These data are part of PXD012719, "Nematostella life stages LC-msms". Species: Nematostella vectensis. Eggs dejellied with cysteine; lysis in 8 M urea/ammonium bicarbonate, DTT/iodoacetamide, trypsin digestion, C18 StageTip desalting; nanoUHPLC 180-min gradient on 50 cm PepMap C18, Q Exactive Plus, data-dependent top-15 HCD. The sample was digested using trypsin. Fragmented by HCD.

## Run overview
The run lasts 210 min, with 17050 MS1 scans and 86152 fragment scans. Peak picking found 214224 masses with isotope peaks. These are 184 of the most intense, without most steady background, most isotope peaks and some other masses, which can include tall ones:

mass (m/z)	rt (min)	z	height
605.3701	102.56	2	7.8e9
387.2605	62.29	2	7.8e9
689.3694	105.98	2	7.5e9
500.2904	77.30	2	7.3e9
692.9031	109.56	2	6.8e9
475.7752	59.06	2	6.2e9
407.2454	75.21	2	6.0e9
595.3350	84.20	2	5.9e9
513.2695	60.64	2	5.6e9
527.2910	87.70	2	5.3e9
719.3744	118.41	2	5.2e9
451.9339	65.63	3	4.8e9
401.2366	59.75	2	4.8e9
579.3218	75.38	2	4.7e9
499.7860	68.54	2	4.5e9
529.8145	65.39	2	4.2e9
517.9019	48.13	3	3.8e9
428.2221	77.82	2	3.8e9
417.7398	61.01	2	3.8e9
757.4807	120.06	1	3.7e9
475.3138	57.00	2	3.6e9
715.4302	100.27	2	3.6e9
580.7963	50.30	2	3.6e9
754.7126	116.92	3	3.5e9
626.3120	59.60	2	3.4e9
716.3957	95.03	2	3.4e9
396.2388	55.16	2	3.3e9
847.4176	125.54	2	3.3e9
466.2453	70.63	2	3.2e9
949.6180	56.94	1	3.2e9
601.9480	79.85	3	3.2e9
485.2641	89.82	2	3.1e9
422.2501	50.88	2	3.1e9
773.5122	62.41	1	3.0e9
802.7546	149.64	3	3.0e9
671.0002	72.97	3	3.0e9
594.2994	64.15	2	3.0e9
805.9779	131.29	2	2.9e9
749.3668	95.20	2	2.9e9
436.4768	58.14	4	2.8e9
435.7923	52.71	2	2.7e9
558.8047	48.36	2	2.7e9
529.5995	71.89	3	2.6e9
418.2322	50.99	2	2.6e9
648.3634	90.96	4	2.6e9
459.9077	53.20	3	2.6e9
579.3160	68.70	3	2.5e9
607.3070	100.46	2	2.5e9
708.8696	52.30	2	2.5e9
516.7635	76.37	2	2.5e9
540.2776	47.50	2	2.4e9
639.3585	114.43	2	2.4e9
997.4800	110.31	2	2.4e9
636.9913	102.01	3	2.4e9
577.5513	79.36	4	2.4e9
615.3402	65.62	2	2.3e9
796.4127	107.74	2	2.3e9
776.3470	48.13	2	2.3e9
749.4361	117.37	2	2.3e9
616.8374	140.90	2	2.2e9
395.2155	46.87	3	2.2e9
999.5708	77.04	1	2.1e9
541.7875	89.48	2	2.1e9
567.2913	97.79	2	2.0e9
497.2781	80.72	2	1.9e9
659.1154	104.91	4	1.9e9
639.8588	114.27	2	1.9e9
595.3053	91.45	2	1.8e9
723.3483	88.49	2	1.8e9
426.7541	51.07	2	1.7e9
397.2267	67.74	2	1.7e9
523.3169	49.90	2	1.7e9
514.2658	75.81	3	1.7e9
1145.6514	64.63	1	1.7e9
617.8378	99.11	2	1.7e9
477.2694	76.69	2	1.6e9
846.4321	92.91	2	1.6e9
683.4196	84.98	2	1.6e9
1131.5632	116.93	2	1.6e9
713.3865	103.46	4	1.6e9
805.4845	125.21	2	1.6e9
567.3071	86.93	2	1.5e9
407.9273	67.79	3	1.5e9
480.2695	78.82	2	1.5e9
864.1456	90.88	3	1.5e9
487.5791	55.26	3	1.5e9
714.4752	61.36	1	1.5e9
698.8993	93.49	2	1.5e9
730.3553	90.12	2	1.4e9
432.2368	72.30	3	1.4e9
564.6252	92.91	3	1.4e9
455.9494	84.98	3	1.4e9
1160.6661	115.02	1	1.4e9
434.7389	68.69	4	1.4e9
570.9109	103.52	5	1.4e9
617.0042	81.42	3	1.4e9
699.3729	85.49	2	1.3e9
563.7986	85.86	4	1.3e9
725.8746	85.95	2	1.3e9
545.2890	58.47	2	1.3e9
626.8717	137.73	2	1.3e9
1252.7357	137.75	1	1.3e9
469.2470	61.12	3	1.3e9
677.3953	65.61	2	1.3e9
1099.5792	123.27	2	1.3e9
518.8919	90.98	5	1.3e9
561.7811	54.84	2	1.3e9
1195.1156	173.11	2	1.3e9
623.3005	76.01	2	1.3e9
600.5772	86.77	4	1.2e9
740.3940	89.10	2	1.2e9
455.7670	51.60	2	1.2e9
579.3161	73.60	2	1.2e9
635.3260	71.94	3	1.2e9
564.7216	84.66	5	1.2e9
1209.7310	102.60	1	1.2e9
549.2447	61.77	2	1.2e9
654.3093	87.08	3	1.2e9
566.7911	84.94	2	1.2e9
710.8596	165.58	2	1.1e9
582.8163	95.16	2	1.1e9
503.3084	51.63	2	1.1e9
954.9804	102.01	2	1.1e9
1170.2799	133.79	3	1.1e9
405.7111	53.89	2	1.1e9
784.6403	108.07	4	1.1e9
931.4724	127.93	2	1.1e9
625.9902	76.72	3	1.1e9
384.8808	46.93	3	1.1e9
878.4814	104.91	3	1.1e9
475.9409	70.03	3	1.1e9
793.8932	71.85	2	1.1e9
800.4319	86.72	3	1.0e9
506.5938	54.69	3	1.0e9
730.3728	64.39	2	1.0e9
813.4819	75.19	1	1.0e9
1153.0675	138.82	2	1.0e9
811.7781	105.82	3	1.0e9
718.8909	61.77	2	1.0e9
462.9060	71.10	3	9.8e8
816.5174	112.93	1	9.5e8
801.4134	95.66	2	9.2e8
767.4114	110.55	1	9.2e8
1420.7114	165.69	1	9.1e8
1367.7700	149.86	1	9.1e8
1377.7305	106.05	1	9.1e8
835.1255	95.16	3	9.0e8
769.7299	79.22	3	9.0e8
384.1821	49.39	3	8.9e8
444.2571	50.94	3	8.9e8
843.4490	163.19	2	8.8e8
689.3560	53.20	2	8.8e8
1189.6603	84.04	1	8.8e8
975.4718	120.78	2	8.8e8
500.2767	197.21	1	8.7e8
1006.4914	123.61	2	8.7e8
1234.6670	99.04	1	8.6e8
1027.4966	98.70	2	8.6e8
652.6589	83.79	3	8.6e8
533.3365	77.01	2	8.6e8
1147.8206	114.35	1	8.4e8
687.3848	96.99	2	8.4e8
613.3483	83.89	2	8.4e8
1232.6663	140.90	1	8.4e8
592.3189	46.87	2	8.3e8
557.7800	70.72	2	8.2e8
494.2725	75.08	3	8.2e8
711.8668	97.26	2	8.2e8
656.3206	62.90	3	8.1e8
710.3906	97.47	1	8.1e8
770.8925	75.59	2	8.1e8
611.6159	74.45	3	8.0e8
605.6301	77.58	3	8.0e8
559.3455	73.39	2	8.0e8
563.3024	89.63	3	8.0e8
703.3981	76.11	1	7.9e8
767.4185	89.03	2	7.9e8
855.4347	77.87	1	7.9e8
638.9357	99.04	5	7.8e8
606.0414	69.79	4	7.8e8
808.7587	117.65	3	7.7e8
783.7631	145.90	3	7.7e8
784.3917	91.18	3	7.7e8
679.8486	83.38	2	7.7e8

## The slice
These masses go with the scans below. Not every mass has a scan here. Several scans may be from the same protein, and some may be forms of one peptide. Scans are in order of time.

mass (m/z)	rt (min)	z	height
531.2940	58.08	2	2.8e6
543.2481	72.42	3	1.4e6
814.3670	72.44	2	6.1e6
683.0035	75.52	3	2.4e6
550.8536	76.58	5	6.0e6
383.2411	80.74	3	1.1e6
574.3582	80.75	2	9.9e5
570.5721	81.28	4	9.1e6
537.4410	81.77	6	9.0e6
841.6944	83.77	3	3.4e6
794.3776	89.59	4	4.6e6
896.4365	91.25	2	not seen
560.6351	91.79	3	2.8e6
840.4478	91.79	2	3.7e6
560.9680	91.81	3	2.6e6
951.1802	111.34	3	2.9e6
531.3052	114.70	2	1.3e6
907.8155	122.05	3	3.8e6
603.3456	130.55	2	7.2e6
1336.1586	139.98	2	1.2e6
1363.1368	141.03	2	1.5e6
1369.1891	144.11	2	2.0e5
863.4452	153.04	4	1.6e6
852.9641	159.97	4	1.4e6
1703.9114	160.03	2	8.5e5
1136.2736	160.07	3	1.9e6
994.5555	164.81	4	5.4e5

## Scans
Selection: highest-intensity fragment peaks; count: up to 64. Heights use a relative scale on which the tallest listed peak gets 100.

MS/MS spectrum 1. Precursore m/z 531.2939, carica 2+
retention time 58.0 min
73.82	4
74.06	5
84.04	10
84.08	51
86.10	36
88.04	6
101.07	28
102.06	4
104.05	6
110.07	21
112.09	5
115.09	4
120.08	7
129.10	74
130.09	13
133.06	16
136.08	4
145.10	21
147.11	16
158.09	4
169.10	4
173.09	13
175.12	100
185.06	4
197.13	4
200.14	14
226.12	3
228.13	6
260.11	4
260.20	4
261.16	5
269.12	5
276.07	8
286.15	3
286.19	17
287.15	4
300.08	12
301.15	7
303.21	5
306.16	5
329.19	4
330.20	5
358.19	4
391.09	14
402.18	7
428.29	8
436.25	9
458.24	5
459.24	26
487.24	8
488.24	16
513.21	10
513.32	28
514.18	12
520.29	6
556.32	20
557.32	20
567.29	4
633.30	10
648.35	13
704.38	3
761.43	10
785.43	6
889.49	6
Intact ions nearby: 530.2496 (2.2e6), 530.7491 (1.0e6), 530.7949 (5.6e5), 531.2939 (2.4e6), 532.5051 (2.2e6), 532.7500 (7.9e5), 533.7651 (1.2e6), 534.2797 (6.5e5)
Interpreted peaks:
74.06,a1
84.04,Q-NH3 immonium
86.10,L/I immonium
101.07,Q immonium
104.05,M immonium
112.09,R-NH3 immonium
145.10,a2
158.09,y1-NH3
173.09,b2
175.12,y1
301.15,b3
306.16,y2
436.25,y7-H2O^2
520.29,y4
648.35,y5
761.43,y6
889.49,y7
Shortlist:
- TAQIQTIMR [0.99]
Source protein: WD repeat and HMG-box DNA-binding protein 1 (NEMVEDRAFT_v1g20744, A7RUQ2)

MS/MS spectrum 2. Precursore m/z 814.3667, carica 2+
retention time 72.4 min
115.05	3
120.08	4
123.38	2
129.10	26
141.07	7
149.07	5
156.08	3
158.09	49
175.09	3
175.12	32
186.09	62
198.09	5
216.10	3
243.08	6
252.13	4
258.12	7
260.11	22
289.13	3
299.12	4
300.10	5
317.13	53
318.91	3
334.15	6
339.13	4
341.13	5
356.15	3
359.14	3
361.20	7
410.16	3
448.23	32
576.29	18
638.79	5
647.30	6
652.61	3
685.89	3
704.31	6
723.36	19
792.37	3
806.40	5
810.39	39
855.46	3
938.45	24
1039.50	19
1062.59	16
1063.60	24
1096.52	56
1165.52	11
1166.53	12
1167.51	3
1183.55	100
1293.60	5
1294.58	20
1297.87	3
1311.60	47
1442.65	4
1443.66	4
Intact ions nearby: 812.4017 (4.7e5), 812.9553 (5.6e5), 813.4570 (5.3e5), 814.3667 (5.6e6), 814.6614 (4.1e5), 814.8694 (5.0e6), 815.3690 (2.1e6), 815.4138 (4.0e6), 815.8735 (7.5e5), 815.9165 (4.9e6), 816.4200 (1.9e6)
Interpreted peaks:
120.08,F immonium
158.09,a2
175.12,y1
186.09,b2
198.09,internal-QS-H2O
216.10,internal-QS
260.11,internal-MQ
289.13,a3
299.12,b3-H2O
300.10,b3-NH3
317.13,b3
361.20,y2
448.23,y3
576.29,y4
647.30,y11-H2O^2
723.36,y5
792.37,y6-H2O
810.39,y6
938.45,y7
1039.50,y8
1096.52,y9
1166.53,y10-NH3
1183.55,y10
1293.60,y11-H2O
1294.58,y11-NH3
1311.60,y11
1442.65,y12
1443.66,y12+i
Shortlist:
- NAMQSGTQSFQSWR [0.99]
Source protein: NADH dehydrogenase [ubiquinone] iron-sulfur protein 4, mitochondrial (NEMVEDRAFT_v1g236104, A7SYP5)

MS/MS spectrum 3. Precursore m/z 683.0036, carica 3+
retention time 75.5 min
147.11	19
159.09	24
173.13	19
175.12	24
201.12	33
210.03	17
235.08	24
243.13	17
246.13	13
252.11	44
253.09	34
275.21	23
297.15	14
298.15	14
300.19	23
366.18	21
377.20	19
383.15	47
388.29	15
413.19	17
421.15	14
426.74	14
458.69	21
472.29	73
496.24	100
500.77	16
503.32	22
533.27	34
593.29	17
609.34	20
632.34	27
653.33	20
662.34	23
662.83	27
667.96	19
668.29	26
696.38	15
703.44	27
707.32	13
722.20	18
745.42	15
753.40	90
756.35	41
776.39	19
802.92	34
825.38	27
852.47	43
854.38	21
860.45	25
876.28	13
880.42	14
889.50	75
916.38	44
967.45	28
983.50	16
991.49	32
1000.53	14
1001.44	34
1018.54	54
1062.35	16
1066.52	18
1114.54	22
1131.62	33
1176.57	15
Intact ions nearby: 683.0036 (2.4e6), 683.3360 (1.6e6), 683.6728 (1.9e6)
Interpreted peaks:
147.11,y1
235.08,b2-NH3
252.11,b2
275.21,y2
297.15,b5^2
383.15,b3
388.29,y3
421.15,internal-PYC(cam)
458.69,b7^2
496.24,b4
500.77,y9-H2O^2
503.32,y4
593.29,b5
703.44,y6
756.35,b6
776.39,y13^2
889.50,y8
916.38,b7
1000.53,y9-H2O
1018.54,y9
1131.62,y10
Shortlist:
- NHMLPYC(cam)LEGETVDLKK [0.99]
Source protein: Uncharacterized protein (NEMVEDRAFT_v1g181820, A7RTR9)

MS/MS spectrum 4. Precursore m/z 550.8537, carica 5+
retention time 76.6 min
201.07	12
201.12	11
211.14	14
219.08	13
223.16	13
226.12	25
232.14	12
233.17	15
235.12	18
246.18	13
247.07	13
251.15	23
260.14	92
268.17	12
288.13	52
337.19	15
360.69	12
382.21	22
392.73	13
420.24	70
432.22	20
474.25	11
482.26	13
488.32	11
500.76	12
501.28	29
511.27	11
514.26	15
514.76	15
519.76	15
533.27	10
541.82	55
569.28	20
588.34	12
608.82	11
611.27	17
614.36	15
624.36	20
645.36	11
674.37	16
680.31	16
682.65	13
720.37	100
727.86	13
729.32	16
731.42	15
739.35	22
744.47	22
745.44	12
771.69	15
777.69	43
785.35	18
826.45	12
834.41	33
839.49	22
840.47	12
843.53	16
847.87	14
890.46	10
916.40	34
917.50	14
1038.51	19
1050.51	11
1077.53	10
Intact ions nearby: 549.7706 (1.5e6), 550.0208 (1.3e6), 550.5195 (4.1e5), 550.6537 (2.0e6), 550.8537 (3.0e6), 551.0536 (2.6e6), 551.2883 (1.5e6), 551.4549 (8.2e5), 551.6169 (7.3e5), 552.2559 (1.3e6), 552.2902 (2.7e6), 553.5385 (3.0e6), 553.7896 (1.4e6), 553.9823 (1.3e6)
Interpreted peaks:
246.18,y2
260.14,a2
288.13,b2
488.32,y4
611.27,y15^3
682.65,y17^3
739.35,y19^3
777.69,y20^3
847.87,y14^2
916.40,y15^2
917.50,y8
1077.53,y9
Shortlist:
- TWMDGLTLHDYSDHC(cam)SVNENKVK as its M+1 isotope [0.90]
Source protein: 26S proteasome non-ATPase regulatory subunit 14 (NEMVEDRAFT_v1g239961, A7RQF7)

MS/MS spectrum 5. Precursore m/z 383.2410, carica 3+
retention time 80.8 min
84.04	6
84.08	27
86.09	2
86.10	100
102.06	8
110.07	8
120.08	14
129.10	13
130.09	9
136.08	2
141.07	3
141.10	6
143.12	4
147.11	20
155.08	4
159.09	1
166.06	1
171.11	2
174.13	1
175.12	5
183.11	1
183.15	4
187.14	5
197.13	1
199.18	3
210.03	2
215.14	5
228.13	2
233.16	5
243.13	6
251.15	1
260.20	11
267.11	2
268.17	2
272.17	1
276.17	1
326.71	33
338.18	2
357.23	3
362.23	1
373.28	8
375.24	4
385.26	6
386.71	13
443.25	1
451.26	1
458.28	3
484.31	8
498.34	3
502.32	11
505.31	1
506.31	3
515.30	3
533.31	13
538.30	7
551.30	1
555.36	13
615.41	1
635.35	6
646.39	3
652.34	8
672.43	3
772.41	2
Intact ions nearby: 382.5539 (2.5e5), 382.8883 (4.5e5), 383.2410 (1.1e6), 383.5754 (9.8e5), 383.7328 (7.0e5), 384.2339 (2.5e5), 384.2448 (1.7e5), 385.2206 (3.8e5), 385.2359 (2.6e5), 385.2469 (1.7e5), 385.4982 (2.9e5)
Interpreted peaks:
84.04,E-H2O immonium
84.08,K-NH3 immonium
86.10,L/I immonium
102.06,E immonium
120.08,F immonium
129.10,y1-H2O
130.09,y1-NH3
143.12,internal-GL-CO
147.11,y1
171.11,internal-GL
187.14,y3^2
215.14,internal-LE-CO
243.13,internal-LE
260.20,y2
276.17,b2
357.23,b3-H2O
373.28,y3
375.24,b3
458.28,b4-H2O
484.31,y4-H2O
502.32,y4
505.31,a5
515.30,b5-H2O
533.31,b5
615.41,y5
646.39,b6
672.43,y6
Shortlist:
- KFVTGLELLK [0.99]
Source protein: Uncharacterized protein (NEMVEDRAFT_v1g181820, A7RTR9)

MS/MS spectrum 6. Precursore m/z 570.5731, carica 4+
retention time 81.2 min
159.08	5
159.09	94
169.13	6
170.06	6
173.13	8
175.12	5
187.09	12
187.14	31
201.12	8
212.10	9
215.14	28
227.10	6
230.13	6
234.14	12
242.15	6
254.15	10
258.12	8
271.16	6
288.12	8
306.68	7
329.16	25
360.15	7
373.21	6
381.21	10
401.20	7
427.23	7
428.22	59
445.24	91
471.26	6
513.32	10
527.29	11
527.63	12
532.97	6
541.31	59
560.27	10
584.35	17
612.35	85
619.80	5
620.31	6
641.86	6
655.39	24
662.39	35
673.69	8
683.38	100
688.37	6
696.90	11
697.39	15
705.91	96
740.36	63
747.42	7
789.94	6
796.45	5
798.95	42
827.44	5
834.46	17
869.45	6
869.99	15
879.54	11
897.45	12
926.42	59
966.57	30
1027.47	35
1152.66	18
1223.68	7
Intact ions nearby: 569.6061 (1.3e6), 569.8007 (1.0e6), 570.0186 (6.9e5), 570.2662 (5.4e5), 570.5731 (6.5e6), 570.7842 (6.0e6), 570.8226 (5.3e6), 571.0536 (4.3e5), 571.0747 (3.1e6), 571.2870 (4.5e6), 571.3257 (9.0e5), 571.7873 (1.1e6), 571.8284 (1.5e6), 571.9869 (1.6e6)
Interpreted peaks:
159.09,W immonium
212.10,internal-PN
230.13,y6^3
234.14,y2
258.12,internal-AW
271.16,b5^2
306.68,b6^2
329.16,b3
427.23,y4-H2O
428.22,b4
445.24,y4
513.32,a5
532.97,y14^3
541.31,b5
560.27,y5
584.35,a6
612.35,b6
641.86,b12^2
655.39,a7
662.39,y12^2
683.38,b7
688.37,y6
696.90,y13-H2O^2
697.39,y13-NH3^2
705.91,y13^2
789.94,y14-H2O^2
798.95,y14^2
834.46,y15^2
869.99,y16^2
Shortlist:
- RGDVLAAWSGIRPLVKDPNSK [0.99]
Source protein: Glycerol-3-phosphate dehydrogenase (NEMVEDRAFT_v1g246617, A7SPN7)

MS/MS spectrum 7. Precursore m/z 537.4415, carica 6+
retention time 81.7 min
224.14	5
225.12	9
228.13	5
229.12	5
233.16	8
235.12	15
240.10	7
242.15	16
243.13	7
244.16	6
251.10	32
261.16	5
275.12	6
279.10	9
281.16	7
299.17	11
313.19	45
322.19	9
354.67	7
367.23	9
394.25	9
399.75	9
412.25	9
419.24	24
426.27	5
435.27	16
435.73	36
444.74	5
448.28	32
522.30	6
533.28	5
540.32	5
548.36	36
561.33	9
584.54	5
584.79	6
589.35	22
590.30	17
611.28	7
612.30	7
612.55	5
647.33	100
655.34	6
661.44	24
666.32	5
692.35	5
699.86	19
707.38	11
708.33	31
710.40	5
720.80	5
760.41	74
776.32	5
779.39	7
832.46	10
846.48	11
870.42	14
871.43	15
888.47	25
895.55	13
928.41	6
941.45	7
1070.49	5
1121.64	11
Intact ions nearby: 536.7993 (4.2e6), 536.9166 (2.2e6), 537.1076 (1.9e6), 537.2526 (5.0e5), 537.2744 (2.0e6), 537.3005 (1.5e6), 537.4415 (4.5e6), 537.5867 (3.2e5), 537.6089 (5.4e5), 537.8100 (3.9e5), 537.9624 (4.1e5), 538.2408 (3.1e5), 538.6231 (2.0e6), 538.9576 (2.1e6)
Interpreted peaks:
224.14,b2-H2O
225.12,b2-NH3
242.15,b2
281.16,b3-H2O
299.17,b3
322.19,y2
394.25,b4-H2O
399.75,y6^2
412.25,b4
435.27,y3
448.28,y7^2
522.30,b5-H2O
540.32,b5
548.36,y4
561.33,y9^2
655.34,y15^3
661.44,y5
895.55,y7
1121.64,y9
Shortlist:
- QIGIQQSQGWQHYMHHHPEPHIILFR as its M+2 isotope [0.90]
Source protein: Cyclin-dependent kinases regulatory subunit (NEMVEDRAFT_v1g227371, A7SPG3)

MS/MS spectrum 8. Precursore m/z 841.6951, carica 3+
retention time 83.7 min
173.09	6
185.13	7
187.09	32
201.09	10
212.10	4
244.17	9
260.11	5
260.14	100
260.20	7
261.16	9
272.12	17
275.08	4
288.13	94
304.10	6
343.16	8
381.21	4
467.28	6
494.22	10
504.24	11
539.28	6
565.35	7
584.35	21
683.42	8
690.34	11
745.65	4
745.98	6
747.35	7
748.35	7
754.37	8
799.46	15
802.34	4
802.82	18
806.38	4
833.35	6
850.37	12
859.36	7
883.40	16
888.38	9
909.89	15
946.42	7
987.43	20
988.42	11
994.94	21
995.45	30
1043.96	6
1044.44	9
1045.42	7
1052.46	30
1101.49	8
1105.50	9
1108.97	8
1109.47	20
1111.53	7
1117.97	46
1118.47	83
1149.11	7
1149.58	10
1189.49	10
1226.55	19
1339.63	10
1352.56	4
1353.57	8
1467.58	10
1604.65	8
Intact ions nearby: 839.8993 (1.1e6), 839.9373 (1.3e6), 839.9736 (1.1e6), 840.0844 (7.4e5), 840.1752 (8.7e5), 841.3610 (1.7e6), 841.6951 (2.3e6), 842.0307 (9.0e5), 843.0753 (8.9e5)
Interpreted peaks:
187.09,y3-NH3^2
260.14,a2
261.16,y2
288.13,b2
304.10,internal-MDG
343.16,internal-VNE
494.22,y8^2
504.24,y4
690.34,y6
745.65,y19^3
745.98,y19^3+i
802.82,y13^2
833.35,y7-NH3
850.37,y7
859.36,y14^2
909.89,y15^2
987.43,y8
994.94,y17^2
995.45,y17^2+i
1052.46,y18^2
1108.97,y19-H2O^2
1109.47,y19-NH3^2
1117.97,y19^2
1118.47,y19^2+i
1189.49,y10
1352.56,y11
1353.57,y11+i
1467.58,y12
1604.65,y13
Shortlist:
- TWMDGLTLHDYSDHC(cam)SVNENK as its M+1 isotope [0.99]
Source protein: 26S proteasome non-ATPase regulatory subunit 14 (NEMVEDRAFT_v1g239961, A7RQF7)

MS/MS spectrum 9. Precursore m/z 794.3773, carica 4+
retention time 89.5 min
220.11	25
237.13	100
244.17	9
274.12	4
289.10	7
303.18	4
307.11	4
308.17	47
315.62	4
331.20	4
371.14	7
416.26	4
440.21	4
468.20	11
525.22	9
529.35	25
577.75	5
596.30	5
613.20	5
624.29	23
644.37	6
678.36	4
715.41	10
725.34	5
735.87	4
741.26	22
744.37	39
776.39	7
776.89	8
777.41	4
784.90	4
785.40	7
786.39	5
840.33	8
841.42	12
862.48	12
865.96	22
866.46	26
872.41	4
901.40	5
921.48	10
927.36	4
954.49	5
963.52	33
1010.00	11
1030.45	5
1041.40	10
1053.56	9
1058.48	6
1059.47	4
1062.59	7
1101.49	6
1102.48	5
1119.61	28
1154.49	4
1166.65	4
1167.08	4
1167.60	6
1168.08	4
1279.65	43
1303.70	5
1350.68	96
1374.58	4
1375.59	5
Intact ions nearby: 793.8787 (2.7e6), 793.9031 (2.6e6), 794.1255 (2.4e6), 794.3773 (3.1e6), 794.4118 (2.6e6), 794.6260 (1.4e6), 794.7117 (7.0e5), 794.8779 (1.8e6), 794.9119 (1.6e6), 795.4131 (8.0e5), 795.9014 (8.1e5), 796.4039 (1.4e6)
Interpreted peaks:
244.17,y2
307.11,b5^2
331.20,y3
371.14,b6^2
577.75,b10^2
613.20,b5
741.26,b6
840.33,b7
865.96,y16^2
866.46,y16^2+i
921.48,y17-NH3^2
927.36,b8
954.49,y8
1010.00,y18^2
1041.40,b9
1053.56,y9
1101.49,b20-NH3^2
1154.49,b10
1166.65,y10
1167.08,y21^2
1303.70,y11
Shortlist:
- HMDDNQVSNIC(cam)QPSSGVHIVLPSYYSPK as its M+2 isotope [0.99]
Source protein: Glycerol-3-phosphate dehydrogenase (NEMVEDRAFT_v1g246617, A7SPN7)

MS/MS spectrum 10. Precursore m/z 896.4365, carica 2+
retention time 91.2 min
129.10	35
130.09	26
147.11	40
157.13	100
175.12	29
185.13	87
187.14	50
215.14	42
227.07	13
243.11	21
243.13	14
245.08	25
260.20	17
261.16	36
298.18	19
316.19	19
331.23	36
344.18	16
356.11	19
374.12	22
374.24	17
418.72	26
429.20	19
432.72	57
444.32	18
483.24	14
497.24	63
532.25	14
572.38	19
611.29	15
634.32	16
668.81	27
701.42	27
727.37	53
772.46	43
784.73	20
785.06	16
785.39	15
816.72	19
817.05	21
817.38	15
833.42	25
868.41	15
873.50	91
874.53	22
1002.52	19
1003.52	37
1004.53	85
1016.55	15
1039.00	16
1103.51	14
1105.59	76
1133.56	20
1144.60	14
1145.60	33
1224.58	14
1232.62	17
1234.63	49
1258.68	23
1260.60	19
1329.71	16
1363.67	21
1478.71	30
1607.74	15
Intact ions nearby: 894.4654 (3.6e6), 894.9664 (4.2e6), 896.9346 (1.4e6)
Interpreted peaks:
129.10,y1-H2O
130.09,y1-NH3
147.11,y1
157.13,a2
185.13,b2
215.14,internal-LE-CO
227.07,internal-ED-H2O
243.13,internal-LE
245.08,internal-ED
260.20,y2
331.23,y3
356.11,internal-EDE-H2O
374.12,internal-EDE
429.20,b4
444.32,y4
572.38,y5
701.42,y6
772.46,y7
873.50,y8
1004.53,y9
1105.59,y10
1234.63,y11
1363.67,y12
1478.71,y13
1607.74,y14
Shortlist:
- ALEDEETMTAEQLAIK [0.99]
Source protein: 26S proteasome non-ATPase regulatory subunit 14 (NEMVEDRAFT_v1g239961, A7RQF7)

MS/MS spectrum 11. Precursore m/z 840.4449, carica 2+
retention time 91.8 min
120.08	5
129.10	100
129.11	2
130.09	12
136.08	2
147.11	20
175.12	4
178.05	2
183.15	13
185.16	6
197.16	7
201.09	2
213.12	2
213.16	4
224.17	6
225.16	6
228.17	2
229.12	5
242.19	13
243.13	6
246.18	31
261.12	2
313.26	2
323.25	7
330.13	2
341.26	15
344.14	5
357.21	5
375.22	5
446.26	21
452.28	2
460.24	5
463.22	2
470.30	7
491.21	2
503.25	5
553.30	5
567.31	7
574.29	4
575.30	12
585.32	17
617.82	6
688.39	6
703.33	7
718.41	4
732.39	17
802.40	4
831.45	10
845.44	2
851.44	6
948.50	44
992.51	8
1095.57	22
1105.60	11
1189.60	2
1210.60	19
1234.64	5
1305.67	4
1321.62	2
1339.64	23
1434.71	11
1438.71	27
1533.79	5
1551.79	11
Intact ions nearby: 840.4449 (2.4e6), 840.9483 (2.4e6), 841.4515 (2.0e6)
Interpreted peaks:
120.08,F immonium
129.10,y1-H2O
130.09,y1-NH3
136.08,Y immonium
147.11,y1
185.16,internal-LV-CO
201.09,internal-EA
213.16,internal-LV
224.17,b2-H2O
225.16,b2-NH3
228.17,y2-H2O
229.12,internal-VE
242.19,b2
243.13,internal-IE
246.18,y2
261.12,internal-PY
313.26,a3
323.25,b3-H2O
330.13,internal-EAE
341.26,b3
344.14,internal-VED
357.21,y3-H2O
375.22,y3
446.26,y4
452.28,b4-H2O
470.30,b4
491.21,internal-VEDF
503.25,internal-PYIE
553.30,b9^2
567.31,b5-H2O
574.29,internal-PYIEA
575.30,y5
585.32,b5
617.82,b10^2
688.39,y6
703.33,internal-PYIEAE
732.39,b6
831.45,precursor-H2O^2
851.44,y7
948.50,y8
992.51,b8
1095.57,y9
1105.60,b9
1210.60,y10
1234.64,b10
1305.67,b11
1321.62,y11-H2O
1339.64,y11
1434.71,b12
1438.71,y12
1533.79,b13
1551.79,y13
Shortlist:
- KLVEDFPYIEAEVK [0.99]
Source protein: Glycerol-3-phosphate dehydrogenase (NEMVEDRAFT_v1g246617, A7SPN7)

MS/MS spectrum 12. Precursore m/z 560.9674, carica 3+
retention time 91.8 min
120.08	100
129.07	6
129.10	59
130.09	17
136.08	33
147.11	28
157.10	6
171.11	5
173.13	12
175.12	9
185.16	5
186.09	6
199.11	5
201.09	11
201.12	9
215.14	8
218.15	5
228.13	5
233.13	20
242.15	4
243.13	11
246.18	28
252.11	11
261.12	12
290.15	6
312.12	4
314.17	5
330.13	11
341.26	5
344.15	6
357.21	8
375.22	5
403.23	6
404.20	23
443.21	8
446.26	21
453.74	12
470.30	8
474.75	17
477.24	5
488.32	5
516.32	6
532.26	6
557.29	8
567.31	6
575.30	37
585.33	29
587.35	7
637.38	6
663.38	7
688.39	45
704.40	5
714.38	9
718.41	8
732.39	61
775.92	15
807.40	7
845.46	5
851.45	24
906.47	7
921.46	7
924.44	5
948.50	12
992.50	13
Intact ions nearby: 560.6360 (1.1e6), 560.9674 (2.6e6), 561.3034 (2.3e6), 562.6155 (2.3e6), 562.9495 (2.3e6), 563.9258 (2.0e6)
Interpreted peaks:
120.08,F immonium
129.10,y1-H2O
130.09,y1-NH3
136.08,Y immonium
147.11,y1
201.09,internal-EA
215.14,internal-IE-CO
233.13,internal-PY-CO
243.13,internal-IE
246.18,y2
261.12,internal-PY
312.12,internal-EAE-H2O
314.17,internal-IEA
330.13,internal-EAE
341.26,b3
344.15,internal-VED
357.21,y3-H2O
375.22,y3
443.21,internal-IEAE
446.26,y4
470.30,b4
474.75,y8^2
477.24,internal-YIEA
557.29,y5-H2O
567.31,b5-H2O
575.30,y5
585.33,b5
688.39,y6
704.40,a6
714.38,b6-H2O
732.39,b6
851.45,y7
948.50,y8
992.50,b8
Shortlist:
- KLVEDFPYIEAEVK as its M+1 isotope [0.99]
Source protein: Glycerol-3-phosphate dehydrogenase (NEMVEDRAFT_v1g246617, A7SPN7)

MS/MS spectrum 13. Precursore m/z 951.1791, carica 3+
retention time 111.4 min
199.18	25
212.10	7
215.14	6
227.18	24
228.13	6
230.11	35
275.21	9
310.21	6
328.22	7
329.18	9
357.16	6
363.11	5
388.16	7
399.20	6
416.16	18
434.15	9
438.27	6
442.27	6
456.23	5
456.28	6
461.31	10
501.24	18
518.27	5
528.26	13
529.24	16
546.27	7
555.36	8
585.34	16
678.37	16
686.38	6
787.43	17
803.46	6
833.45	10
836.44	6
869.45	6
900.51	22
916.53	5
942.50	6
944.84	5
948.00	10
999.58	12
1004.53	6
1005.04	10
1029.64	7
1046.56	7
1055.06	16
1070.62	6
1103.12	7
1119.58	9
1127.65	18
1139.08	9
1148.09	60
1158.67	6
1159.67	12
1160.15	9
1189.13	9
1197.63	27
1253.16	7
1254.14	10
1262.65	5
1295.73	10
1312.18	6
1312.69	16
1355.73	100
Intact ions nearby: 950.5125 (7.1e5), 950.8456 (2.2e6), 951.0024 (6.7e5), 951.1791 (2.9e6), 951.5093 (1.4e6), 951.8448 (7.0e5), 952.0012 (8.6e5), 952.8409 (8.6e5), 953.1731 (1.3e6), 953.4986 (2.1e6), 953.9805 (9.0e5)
Interpreted peaks:
199.18,a2
227.18,b2
275.21,y2
310.21,b3-H2O
328.22,b3
329.18,internal-TQV
438.27,b4-H2O
442.27,internal-LTQV
456.28,b4
461.31,y4
555.36,b5
803.46,y7
833.45,y14^2
916.53,y8
944.84,precursor-NH3^3
948.00,y16^2
1004.53,y17^2
1005.04,y17^2+i
1029.64,y9
1046.56,y18-NH3^2
1055.06,y18^2
1119.58,y19^2
1139.08,y20-H2O^2
1148.09,y20^2
1158.67,y10
1159.67,y10+i
1189.13,y21-NH3^2
1197.63,y21^2
1253.16,y22-NH3^2
1295.73,y11
1312.18,y23^2
1312.69,y23^2+i
Shortlist:
- LLTQVGETLNDEQLHELINEVSVKK as its M+2 isotope [0.99]
Source protein: Glycerol-3-phosphate dehydrogenase (NEMVEDRAFT_v1g246617, A7SPN7)

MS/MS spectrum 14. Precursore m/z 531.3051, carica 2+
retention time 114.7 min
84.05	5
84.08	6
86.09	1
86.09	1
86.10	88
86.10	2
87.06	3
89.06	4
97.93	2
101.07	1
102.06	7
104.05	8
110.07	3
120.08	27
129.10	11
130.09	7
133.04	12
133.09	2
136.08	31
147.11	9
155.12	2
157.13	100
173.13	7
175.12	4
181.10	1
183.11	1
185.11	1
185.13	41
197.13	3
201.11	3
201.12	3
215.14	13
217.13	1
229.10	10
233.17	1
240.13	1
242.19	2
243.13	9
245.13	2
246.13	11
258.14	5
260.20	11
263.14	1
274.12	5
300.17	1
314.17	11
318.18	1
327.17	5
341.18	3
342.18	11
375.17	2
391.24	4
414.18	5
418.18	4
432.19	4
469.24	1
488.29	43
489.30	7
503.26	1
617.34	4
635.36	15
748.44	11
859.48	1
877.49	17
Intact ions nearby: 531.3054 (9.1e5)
Interpreted peaks:
84.05,E-H2O immonium
84.08,K-NH3 immonium
86.10,L/I immonium
102.06,E immonium
104.05,M immonium
120.08,F immonium
129.10,y1-H2O
130.09,y1-NH3
147.11,y1
157.13,a2
185.13,b2
201.11,internal-PM-CO
215.14,internal-LE-CO
217.13,internal-FP-CO
229.10,internal-PM
242.19,y2-H2O
243.13,internal-LE
245.13,internal-FP
260.20,y2
314.17,b3
318.18,y5^2
342.18,internal-PML
391.24,y3
488.29,y4
635.36,y5
748.44,y6
859.48,y7-H2O
877.49,y7
Shortlist:
- ALELFPMLK [0.99]
Source protein: Glycerol-3-phosphate dehydrogenase (NEMVEDRAFT_v1g246617, A7SPN7)

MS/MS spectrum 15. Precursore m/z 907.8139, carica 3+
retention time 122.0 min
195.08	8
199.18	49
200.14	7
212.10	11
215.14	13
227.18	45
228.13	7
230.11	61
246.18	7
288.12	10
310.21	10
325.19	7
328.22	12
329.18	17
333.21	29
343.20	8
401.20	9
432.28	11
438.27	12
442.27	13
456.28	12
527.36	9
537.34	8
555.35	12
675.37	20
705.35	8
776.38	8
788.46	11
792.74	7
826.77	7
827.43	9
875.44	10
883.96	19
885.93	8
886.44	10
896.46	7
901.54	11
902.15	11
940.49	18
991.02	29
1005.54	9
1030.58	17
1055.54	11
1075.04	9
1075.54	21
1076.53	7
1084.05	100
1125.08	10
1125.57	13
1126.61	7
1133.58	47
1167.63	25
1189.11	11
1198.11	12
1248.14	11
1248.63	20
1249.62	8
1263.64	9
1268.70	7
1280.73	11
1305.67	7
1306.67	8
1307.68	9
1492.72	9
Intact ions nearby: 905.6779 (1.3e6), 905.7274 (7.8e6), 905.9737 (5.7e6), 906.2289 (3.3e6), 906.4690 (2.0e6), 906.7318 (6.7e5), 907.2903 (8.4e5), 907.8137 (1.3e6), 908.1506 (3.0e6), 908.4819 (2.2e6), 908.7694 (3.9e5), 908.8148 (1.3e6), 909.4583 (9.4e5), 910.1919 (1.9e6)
Interpreted peaks:
199.18,a2
200.14,internal-QV-CO
212.10,internal-TQ-H2O
215.14,internal-LT
227.18,b2
228.13,internal-QV
230.11,internal-TQ
246.18,y2
288.12,internal-GET
310.21,b3-H2O
325.19,internal-LTQ-H2O
328.22,b3
329.18,y6-H2O^2
333.21,y3
343.20,internal-LTQ
401.20,internal-GETL
432.28,y4
438.27,b4-H2O
442.27,y8-H2O^2
456.28,b4
527.36,a5
537.34,b5-H2O
555.35,b5
675.37,y6
788.46,y7
875.44,y15-NH3^2
883.96,y15^2
901.54,y8
902.15,precursor-NH3^3
940.49,y16^2
991.02,y17^2
1030.58,y9
1055.54,y18^2
1075.04,y19-H2O^2
1075.54,y19-NH3^2
1084.05,y19^2
1133.58,y20^2
1167.63,y10
1248.14,y22^2
1248.63,y22^2+i
1280.73,y11
Shortlist:
- LLTQVGETLNDEQLHELINEVSVK [0.99]
Source protein: Glycerol-3-phosphate dehydrogenase (NEMVEDRAFT_v1g246617, A7SPN7)

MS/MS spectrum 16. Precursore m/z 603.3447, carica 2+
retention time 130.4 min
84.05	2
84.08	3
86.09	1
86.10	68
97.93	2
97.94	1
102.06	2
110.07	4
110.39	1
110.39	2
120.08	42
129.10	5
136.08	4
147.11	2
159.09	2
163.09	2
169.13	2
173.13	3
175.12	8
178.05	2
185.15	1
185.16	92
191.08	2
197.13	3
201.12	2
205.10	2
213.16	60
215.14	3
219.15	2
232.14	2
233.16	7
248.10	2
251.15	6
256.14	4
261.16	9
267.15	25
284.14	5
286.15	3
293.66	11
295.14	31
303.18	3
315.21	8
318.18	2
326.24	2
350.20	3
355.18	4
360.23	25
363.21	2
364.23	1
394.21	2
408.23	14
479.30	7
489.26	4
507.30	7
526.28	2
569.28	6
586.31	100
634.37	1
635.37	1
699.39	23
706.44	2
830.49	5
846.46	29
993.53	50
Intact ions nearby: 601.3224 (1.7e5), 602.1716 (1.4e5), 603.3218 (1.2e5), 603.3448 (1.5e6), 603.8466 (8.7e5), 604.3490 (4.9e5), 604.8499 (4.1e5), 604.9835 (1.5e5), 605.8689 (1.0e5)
Interpreted peaks:
86.10,L/I immonium
120.08,F immonium
159.09,W immonium
175.12,y1
185.16,a2
213.16,b2
232.14,y2
233.16,internal-IF-CO
256.14,internal-PW-CO
261.16,internal-IF
267.15,internal-FF-CO
284.14,internal-PW
286.15,y3-NH3
293.66,y5^2
295.14,internal-FF
303.18,y3
350.20,y6^2
355.18,internal-PWA
360.23,b3
408.23,internal-IFF
479.30,a4
489.26,y4
507.30,b4
569.28,y5-NH3
586.31,y5
699.39,y6
846.46,y7
993.53,y8
Shortlist:
- VIFFLPWAGR [0.99]
Source protein: Glycerol-3-phosphate dehydrogenase (NEMVEDRAFT_v1g246617, A7SPN7)

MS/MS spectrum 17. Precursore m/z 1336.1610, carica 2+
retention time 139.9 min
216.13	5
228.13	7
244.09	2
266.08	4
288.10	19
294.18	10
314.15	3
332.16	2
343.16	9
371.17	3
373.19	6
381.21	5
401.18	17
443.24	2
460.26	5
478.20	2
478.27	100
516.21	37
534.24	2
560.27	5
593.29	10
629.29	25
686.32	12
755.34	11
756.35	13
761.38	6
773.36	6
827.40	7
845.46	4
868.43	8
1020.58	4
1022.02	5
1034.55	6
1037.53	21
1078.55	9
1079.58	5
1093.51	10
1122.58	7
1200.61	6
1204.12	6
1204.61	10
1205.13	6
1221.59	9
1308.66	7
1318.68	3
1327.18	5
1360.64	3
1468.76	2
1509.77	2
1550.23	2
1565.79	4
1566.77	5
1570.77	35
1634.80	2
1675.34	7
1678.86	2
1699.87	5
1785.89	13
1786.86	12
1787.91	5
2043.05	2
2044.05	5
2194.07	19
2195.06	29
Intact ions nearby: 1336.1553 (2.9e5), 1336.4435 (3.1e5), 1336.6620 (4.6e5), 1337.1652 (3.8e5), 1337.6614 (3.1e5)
Interpreted peaks:
216.13,internal-SK
228.13,internal-NL
288.10,b2
294.18,y2
314.15,internal-PSF-H2O
332.16,internal-PSF
343.16,internal-NLD
371.17,internal-PLC(cam)
373.19,a3
381.21,y3
401.18,b3
460.26,y4-H2O
478.27,y4
516.21,b4
534.24,internal-PLC(cam)Y
560.27,internal-PLAYD
593.29,y5
629.29,b5
686.32,b6
755.34,b7-H2O
756.35,y6
773.36,b7
827.40,y7
868.43,b8-H2O
1022.02,y18^2
1037.53,y9
1078.55,y19^2
1200.61,y10
1327.18,precursor-H2O^2
1360.64,y11
1570.77,y13
1634.80,b14
1785.89,y15
2043.05,y18
2044.05,y18+i
2194.07,b19
2195.06,b19+i
Shortlist:
- (ac)-MNLDLGSISKPLC(cam)YPLAYDPSFK [0.99]
Source protein: Uncharacterized protein (NEMVEDRAFT_v1g237029, A7S8J3)

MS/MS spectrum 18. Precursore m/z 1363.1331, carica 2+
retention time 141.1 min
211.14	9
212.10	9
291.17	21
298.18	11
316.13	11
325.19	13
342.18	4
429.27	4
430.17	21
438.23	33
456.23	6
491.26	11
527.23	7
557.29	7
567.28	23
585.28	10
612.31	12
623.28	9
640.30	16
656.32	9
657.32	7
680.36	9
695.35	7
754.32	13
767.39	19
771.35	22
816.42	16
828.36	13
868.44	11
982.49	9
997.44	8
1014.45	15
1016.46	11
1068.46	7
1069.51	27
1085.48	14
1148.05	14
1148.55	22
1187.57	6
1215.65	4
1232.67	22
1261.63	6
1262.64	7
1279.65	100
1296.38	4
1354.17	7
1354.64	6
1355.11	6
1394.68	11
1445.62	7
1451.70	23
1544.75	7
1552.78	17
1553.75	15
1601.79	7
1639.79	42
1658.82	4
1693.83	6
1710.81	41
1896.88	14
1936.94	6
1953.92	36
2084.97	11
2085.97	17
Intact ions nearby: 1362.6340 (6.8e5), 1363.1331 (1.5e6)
Interpreted peaks:
211.14,internal-PL
212.10,internal-NP
291.17,y3
298.18,internal-PLS
316.13,b2
325.19,internal-NPL
342.18,internal-PLM
430.17,b3
438.23,y4
456.23,internal-NPLM
527.23,b4
567.28,y5
585.28,internal-PLMGW
612.31,a5
623.28,b5-NH3
640.30,b5
656.32,internal-PLMGWA
680.36,y6
754.32,b6-NH3
767.39,y7
771.35,b6
828.36,b7
868.44,y8
982.49,y9
997.44,b8-NH3
1014.45,b8
1068.46,b9-NH3
1069.51,y10
1085.48,b9
1148.05,y22^2
1148.55,y22^2+i
1261.63,y12-H2O
1262.64,y12-NH3
1279.65,y12
1394.68,y13
1445.62,b13
1451.70,y14
1552.78,y15
1639.79,y16
1710.81,y17
1896.88,y18
1953.92,y19
2084.97,y20
2085.97,y20+i
Shortlist:
- WENPLMGWASTGDPLSNTSLEFGSK as its M+1 isotope [0.99]
Source protein: NADH dehydrogenase [ubiquinone] iron-sulfur protein 4, mitochondrial (NEMVEDRAFT_v1g236104, A7SYP5)

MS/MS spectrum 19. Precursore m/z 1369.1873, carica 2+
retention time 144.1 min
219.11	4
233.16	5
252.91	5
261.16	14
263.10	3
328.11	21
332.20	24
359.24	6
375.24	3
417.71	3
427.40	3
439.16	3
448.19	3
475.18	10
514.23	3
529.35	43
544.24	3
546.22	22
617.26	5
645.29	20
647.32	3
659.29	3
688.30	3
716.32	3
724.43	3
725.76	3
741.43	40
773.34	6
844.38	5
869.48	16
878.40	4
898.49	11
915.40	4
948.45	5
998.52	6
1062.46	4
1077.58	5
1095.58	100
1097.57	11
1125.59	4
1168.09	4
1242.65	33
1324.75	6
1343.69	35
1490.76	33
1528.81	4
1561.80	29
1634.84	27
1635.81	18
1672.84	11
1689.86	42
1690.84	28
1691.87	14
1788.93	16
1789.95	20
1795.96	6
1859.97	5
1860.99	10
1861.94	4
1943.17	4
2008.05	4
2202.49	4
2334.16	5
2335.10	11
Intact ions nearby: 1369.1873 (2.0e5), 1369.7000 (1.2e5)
Interpreted peaks:
219.11,internal-FA
233.16,a2
261.16,b2
263.10,internal-DF
328.11,internal-PDD
332.20,b3
359.24,y3
475.18,internal-PDDF
529.35,y5
546.22,internal-PDDFA
645.29,internal-PDDFAV
741.43,y7
869.48,y9
948.45,b9
998.52,y10
1095.58,y11
1242.65,y12
1343.69,y13
1490.76,y14
1561.80,y15
1672.84,y16-NH3
1689.86,y16
1788.93,y17
1859.97,y18
1860.99,y18+i
2334.16,y22
Shortlist:
- IFAAPDDFAVQAFTFPEGAPDGILAR as its M+1 isotope [0.99]
Source protein: WD repeat and HMG-box DNA-binding protein 1 (NEMVEDRAFT_v1g20744, A7RUQ2)

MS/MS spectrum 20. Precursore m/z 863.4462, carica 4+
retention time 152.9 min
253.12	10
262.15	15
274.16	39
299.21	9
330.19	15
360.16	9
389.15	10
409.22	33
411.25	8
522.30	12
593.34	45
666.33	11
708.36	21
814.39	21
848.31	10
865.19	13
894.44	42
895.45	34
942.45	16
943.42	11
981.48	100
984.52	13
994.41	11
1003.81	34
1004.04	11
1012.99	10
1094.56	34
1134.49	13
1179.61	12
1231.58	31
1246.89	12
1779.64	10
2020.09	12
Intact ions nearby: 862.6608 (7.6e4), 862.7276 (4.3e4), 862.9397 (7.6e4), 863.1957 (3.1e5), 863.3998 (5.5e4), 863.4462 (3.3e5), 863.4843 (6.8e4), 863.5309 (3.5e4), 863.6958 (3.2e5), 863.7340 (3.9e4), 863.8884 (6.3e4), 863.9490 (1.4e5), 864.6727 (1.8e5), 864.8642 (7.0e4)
Interpreted peaks:
262.15,y2
330.19,b3
360.16,internal-MLD
389.15,internal-MEQ
409.22,y3
522.30,y4
593.34,y5
708.36,y6
894.44,y7
981.48,y8
1094.56,y9
Shortlist:
- VVMLDPVLTSALINKNEEMEQLSWDALFSR as its M+2 isotope [0.65]
- VVMLDPVLTSALINKN(deam)EEMEQLSWDALFSR as its M+1 isotope [0.10]
- VVMLDPVLTSALIN(deam)KNEEMEQLSWDALFSR as its M+1 isotope [0.10]
A deamidated peptide is hard to tell from a heavier isotope of the unmodified one.
Source protein: Uncharacterized protein (NEMVEDRAFT_v1g181820, A7RTR9)

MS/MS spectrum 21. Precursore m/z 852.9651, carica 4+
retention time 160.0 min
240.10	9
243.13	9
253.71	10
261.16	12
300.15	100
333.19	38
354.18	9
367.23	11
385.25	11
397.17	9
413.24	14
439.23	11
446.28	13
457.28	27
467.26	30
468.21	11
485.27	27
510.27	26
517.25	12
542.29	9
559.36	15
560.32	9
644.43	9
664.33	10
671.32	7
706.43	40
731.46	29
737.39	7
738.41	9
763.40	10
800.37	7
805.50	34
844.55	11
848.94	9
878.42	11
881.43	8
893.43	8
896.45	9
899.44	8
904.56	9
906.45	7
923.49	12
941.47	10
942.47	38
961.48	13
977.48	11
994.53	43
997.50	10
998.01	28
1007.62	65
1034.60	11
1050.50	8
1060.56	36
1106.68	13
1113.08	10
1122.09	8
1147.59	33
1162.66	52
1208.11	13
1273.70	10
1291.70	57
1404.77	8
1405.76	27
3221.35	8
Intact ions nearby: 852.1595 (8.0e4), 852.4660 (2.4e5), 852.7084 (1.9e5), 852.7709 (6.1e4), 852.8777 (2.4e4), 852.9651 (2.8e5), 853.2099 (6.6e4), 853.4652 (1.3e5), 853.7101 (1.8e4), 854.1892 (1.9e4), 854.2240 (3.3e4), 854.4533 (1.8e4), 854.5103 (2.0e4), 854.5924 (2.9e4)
Interpreted peaks:
354.18,b5-H2O
367.23,internal-IPGV
385.25,internal-SLAL
397.17,internal-PPSD
439.23,internal-PGVGQ
457.28,a6
467.26,b6-H2O
468.21,internal-PPSDA
485.27,b6
510.27,internal-PGVGQA
644.43,y6
731.46,y7
738.41,b9
844.55,y8
923.49,b11
994.53,b12
1007.62,y9
1106.68,y10
Shortlist:
- LGSGGIPGVGQAPPSDAPVVDTAEQVYISSLALLK as its M+2 isotope [0.90]
Source protein: 26S proteasome non-ATPase regulatory subunit 14 (NEMVEDRAFT_v1g239961, A7RQF7)

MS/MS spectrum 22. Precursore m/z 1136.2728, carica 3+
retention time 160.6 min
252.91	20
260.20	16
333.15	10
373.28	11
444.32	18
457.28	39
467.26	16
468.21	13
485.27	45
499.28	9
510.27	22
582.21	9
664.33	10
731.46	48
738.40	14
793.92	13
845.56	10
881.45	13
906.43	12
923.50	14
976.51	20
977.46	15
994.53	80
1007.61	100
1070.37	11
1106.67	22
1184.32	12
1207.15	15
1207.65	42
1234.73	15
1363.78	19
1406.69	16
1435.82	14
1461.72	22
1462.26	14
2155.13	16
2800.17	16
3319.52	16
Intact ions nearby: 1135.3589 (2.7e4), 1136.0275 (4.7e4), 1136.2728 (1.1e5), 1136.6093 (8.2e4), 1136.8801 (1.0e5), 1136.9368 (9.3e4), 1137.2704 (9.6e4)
Interpreted peaks:
260.20,y2
373.28,y3
444.32,y4
457.28,a6
467.26,b6-H2O
468.21,internal-PPSDA
485.27,b6
510.27,internal-PGVGQA
731.46,y7
738.40,b9
923.50,b11
976.51,b12-H2O
994.53,b12
1007.61,y9
1106.67,y10
1207.15,y23^2
1207.65,y23^2+i
1234.73,y11
1363.78,y12
1461.72,b17
Shortlist:
- LGSGGIPGVGQAPPSDAPVVDTAEQVYISSLALLK [0.90]
Source protein: 26S proteasome non-ATPase regulatory subunit 14 (NEMVEDRAFT_v1g239961, A7RQF7)

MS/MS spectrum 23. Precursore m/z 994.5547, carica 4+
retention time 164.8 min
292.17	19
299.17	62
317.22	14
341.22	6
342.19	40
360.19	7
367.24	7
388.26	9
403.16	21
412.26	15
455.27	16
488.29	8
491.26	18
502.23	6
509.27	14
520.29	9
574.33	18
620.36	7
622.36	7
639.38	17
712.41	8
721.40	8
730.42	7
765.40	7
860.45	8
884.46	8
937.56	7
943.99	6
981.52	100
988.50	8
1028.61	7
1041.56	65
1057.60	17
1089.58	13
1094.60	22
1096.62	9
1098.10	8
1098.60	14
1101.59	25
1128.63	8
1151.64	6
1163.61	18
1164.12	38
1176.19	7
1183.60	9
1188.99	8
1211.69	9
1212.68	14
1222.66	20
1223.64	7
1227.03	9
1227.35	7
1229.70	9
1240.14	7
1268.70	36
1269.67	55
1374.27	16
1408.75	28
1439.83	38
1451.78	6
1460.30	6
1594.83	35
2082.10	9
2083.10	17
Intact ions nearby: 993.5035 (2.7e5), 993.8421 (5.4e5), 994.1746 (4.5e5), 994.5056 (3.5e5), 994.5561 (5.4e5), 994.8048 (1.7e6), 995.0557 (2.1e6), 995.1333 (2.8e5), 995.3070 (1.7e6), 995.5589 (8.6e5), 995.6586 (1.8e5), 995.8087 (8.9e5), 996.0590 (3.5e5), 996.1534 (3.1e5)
Interpreted peaks:
292.17,internal-YK
299.17,b3
317.22,y3
341.22,internal-NLL
342.19,internal-PIM
360.19,internal-PVY
388.26,y4
412.26,b4
455.27,internal-LPIM
488.29,internal-PVYK
491.26,y8^2
509.27,b5-NH3
520.29,internal-PHLAT
574.33,y5
622.36,b6-NH3
639.38,b6
721.40,y6
860.45,internal-PVYKWW
981.52,y8
1041.56,y16^2
1089.58,y17-NH3^2
1094.60,y9
1098.10,y17^2
1098.60,y17^2+i
1163.61,y18^2
1164.12,y18^2+i
1211.69,b12-H2O
1212.68,b12-NH3
1222.66,y10
1229.70,b12
1408.75,y11
1439.83,b14
1594.83,y12
2082.10,y16
2083.10,y16+i
Shortlist:
- ANLLNIAPHLATPLPIMLPVYKWWQLPYFWAGIK [0.99]
Source protein: Glycerol-3-phosphate dehydrogenase (NEMVEDRAFT_v1g246617, A7SPN7)

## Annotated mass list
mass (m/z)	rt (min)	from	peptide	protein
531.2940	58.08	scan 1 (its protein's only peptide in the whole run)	TAQIQTIMR	WD repeat and HMG-box DNA-binding protein 1 (A7RUQ2) (rests on one peptide)
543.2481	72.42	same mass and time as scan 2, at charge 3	NAMQSGTQSFQSWR	NADH dehydrogenase [ubiquinone] iron-sulfur protein 4, mitochondrial (A7SYP5)
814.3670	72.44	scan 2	NAMQSGTQSFQSWR	NADH dehydrogenase [ubiquinone] iron-sulfur protein 4, mitochondrial (A7SYP5)
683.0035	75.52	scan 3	NHMLPYC(cam)LEGETVDLKK	Uncharacterized protein (A7RTR9)
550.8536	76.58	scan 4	TWMDGLTLHDYSDHC(cam)SVNENKVK as its M+1 isotope	26S proteasome non-ATPase regulatory subunit 14 (A7RQF7)
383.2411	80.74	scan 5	KFVTGLELLK	Uncharacterized protein (A7RTR9)
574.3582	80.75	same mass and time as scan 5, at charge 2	KFVTGLELLK	Uncharacterized protein (A7RTR9)
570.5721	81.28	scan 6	RGDVLAAWSGIRPLVKDPNSK	Glycerol-3-phosphate dehydrogenase (A7SPN7)
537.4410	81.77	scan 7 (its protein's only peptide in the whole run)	QIGIQQSQGWQHYMHHHPEPHIILFR as its M+2 isotope	Cyclin-dependent kinases regulatory subunit (A7SPG3) (rests on one peptide)
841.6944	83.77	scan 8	TWMDGLTLHDYSDHC(cam)SVNENK as its M+1 isotope	26S proteasome non-ATPase regulatory subunit 14 (A7RQF7)
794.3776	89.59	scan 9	HMDDNQVSNIC(cam)QPSSGVHIVLPSYYSPK as its M+2 isotope	Glycerol-3-phosphate dehydrogenase (A7SPN7)
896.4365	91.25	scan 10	ALEDEETMTAEQLAIK	26S proteasome non-ATPase regulatory subunit 14 (A7RQF7)
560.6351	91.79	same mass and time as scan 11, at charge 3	KLVEDFPYIEAEVK	Glycerol-3-phosphate dehydrogenase (A7SPN7)
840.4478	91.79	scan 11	KLVEDFPYIEAEVK	Glycerol-3-phosphate dehydrogenase (A7SPN7)
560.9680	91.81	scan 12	KLVEDFPYIEAEVK as its M+1 isotope	Glycerol-3-phosphate dehydrogenase (A7SPN7)
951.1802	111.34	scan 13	LLTQVGETLNDEQLHELINEVSVKK as its M+2 isotope	Glycerol-3-phosphate dehydrogenase (A7SPN7)
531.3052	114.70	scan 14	ALELFPMLK	Glycerol-3-phosphate dehydrogenase (A7SPN7)
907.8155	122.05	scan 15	LLTQVGETLNDEQLHELINEVSVK	Glycerol-3-phosphate dehydrogenase (A7SPN7)
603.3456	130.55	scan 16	VIFFLPWAGR	Glycerol-3-phosphate dehydrogenase (A7SPN7)
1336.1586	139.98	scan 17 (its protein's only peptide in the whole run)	(ac)-MNLDLGSISKPLC(cam)YPLAYDPSFK	Uncharacterized protein (A7S8J3) (rests on one peptide)
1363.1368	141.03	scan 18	WENPLMGWASTGDPLSNTSLEFGSK as its M+1 isotope	NADH dehydrogenase [ubiquinone] iron-sulfur protein 4, mitochondrial (A7SYP5)
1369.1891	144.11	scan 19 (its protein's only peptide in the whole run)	IFAAPDDFAVQAFTFPEGAPDGILAR as its M+1 isotope	WD repeat and HMG-box DNA-binding protein 1 (A7RUQ2) (rests on one peptide)
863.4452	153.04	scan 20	VVMLDPVLTSALINKNEEMEQLSWDALFSR as its M+2 isotope (uncertain)	Uncharacterized protein (A7RTR9)
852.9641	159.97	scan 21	LGSGGIPGVGQAPPSDAPVVDTAEQVYISSLALLK as its M+2 isotope	26S proteasome non-ATPase regulatory subunit 14 (A7RQF7)
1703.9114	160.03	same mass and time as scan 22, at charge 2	LGSGGIPGVGQAPPSDAPVVDTAEQVYISSLALLK	26S proteasome non-ATPase regulatory subunit 14 (A7RQF7)
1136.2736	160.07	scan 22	LGSGGIPGVGQAPPSDAPVVDTAEQVYISSLALLK	26S proteasome non-ATPase regulatory subunit 14 (A7RQF7)
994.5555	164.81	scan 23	ANLLNIAPHLATPLPIMLPVYKWWQLPYFWAGIK	Glycerol-3-phosphate dehydrogenase (A7SPN7)

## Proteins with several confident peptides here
- Scans 1 and 19: 2 peptides of WD repeat and HMG-box DNA-binding protein 1 (NEMVEDRAFT_v1g20744, A7RUQ2). These scans cover residues 67-92 and 736-744 of its 810 residues.
- Scans 2 and 18: 2 peptides of NADH dehydrogenase [ubiquinone] iron-sulfur protein 4, mitochondrial (NEMVEDRAFT_v1g236104, A7SYP5). These scans cover residues 78-91 and 100-124 of its 168 residues.
- Scans 3, 5 and 20: 3 peptides of Uncharacterized protein (NEMVEDRAFT_v1g181820, A7RTR9). These scans cover residues 328-344, 468-497 and 605-614 of its 619 residues.
- Scans 4, 8, 10, 21 and 22: 4 peptides of 26S proteasome non-ATPase regulatory subunit 14 (NEMVEDRAFT_v1g239961, A7RQF7). These scans cover residues 7-41, 225-247 and 259-274 of its 310 residues.
- Scans 6, 9, 11, 12, 13, 14, 15, 16 and 23: 8 peptides of Glycerol-3-phosphate dehydrogenase (NEMVEDRAFT_v1g246617, A7SPN7). These scans cover residues 99-132, 154-162, 256-283, 297-306, 348-368, 483-496 and 606-630 of its 680 residues.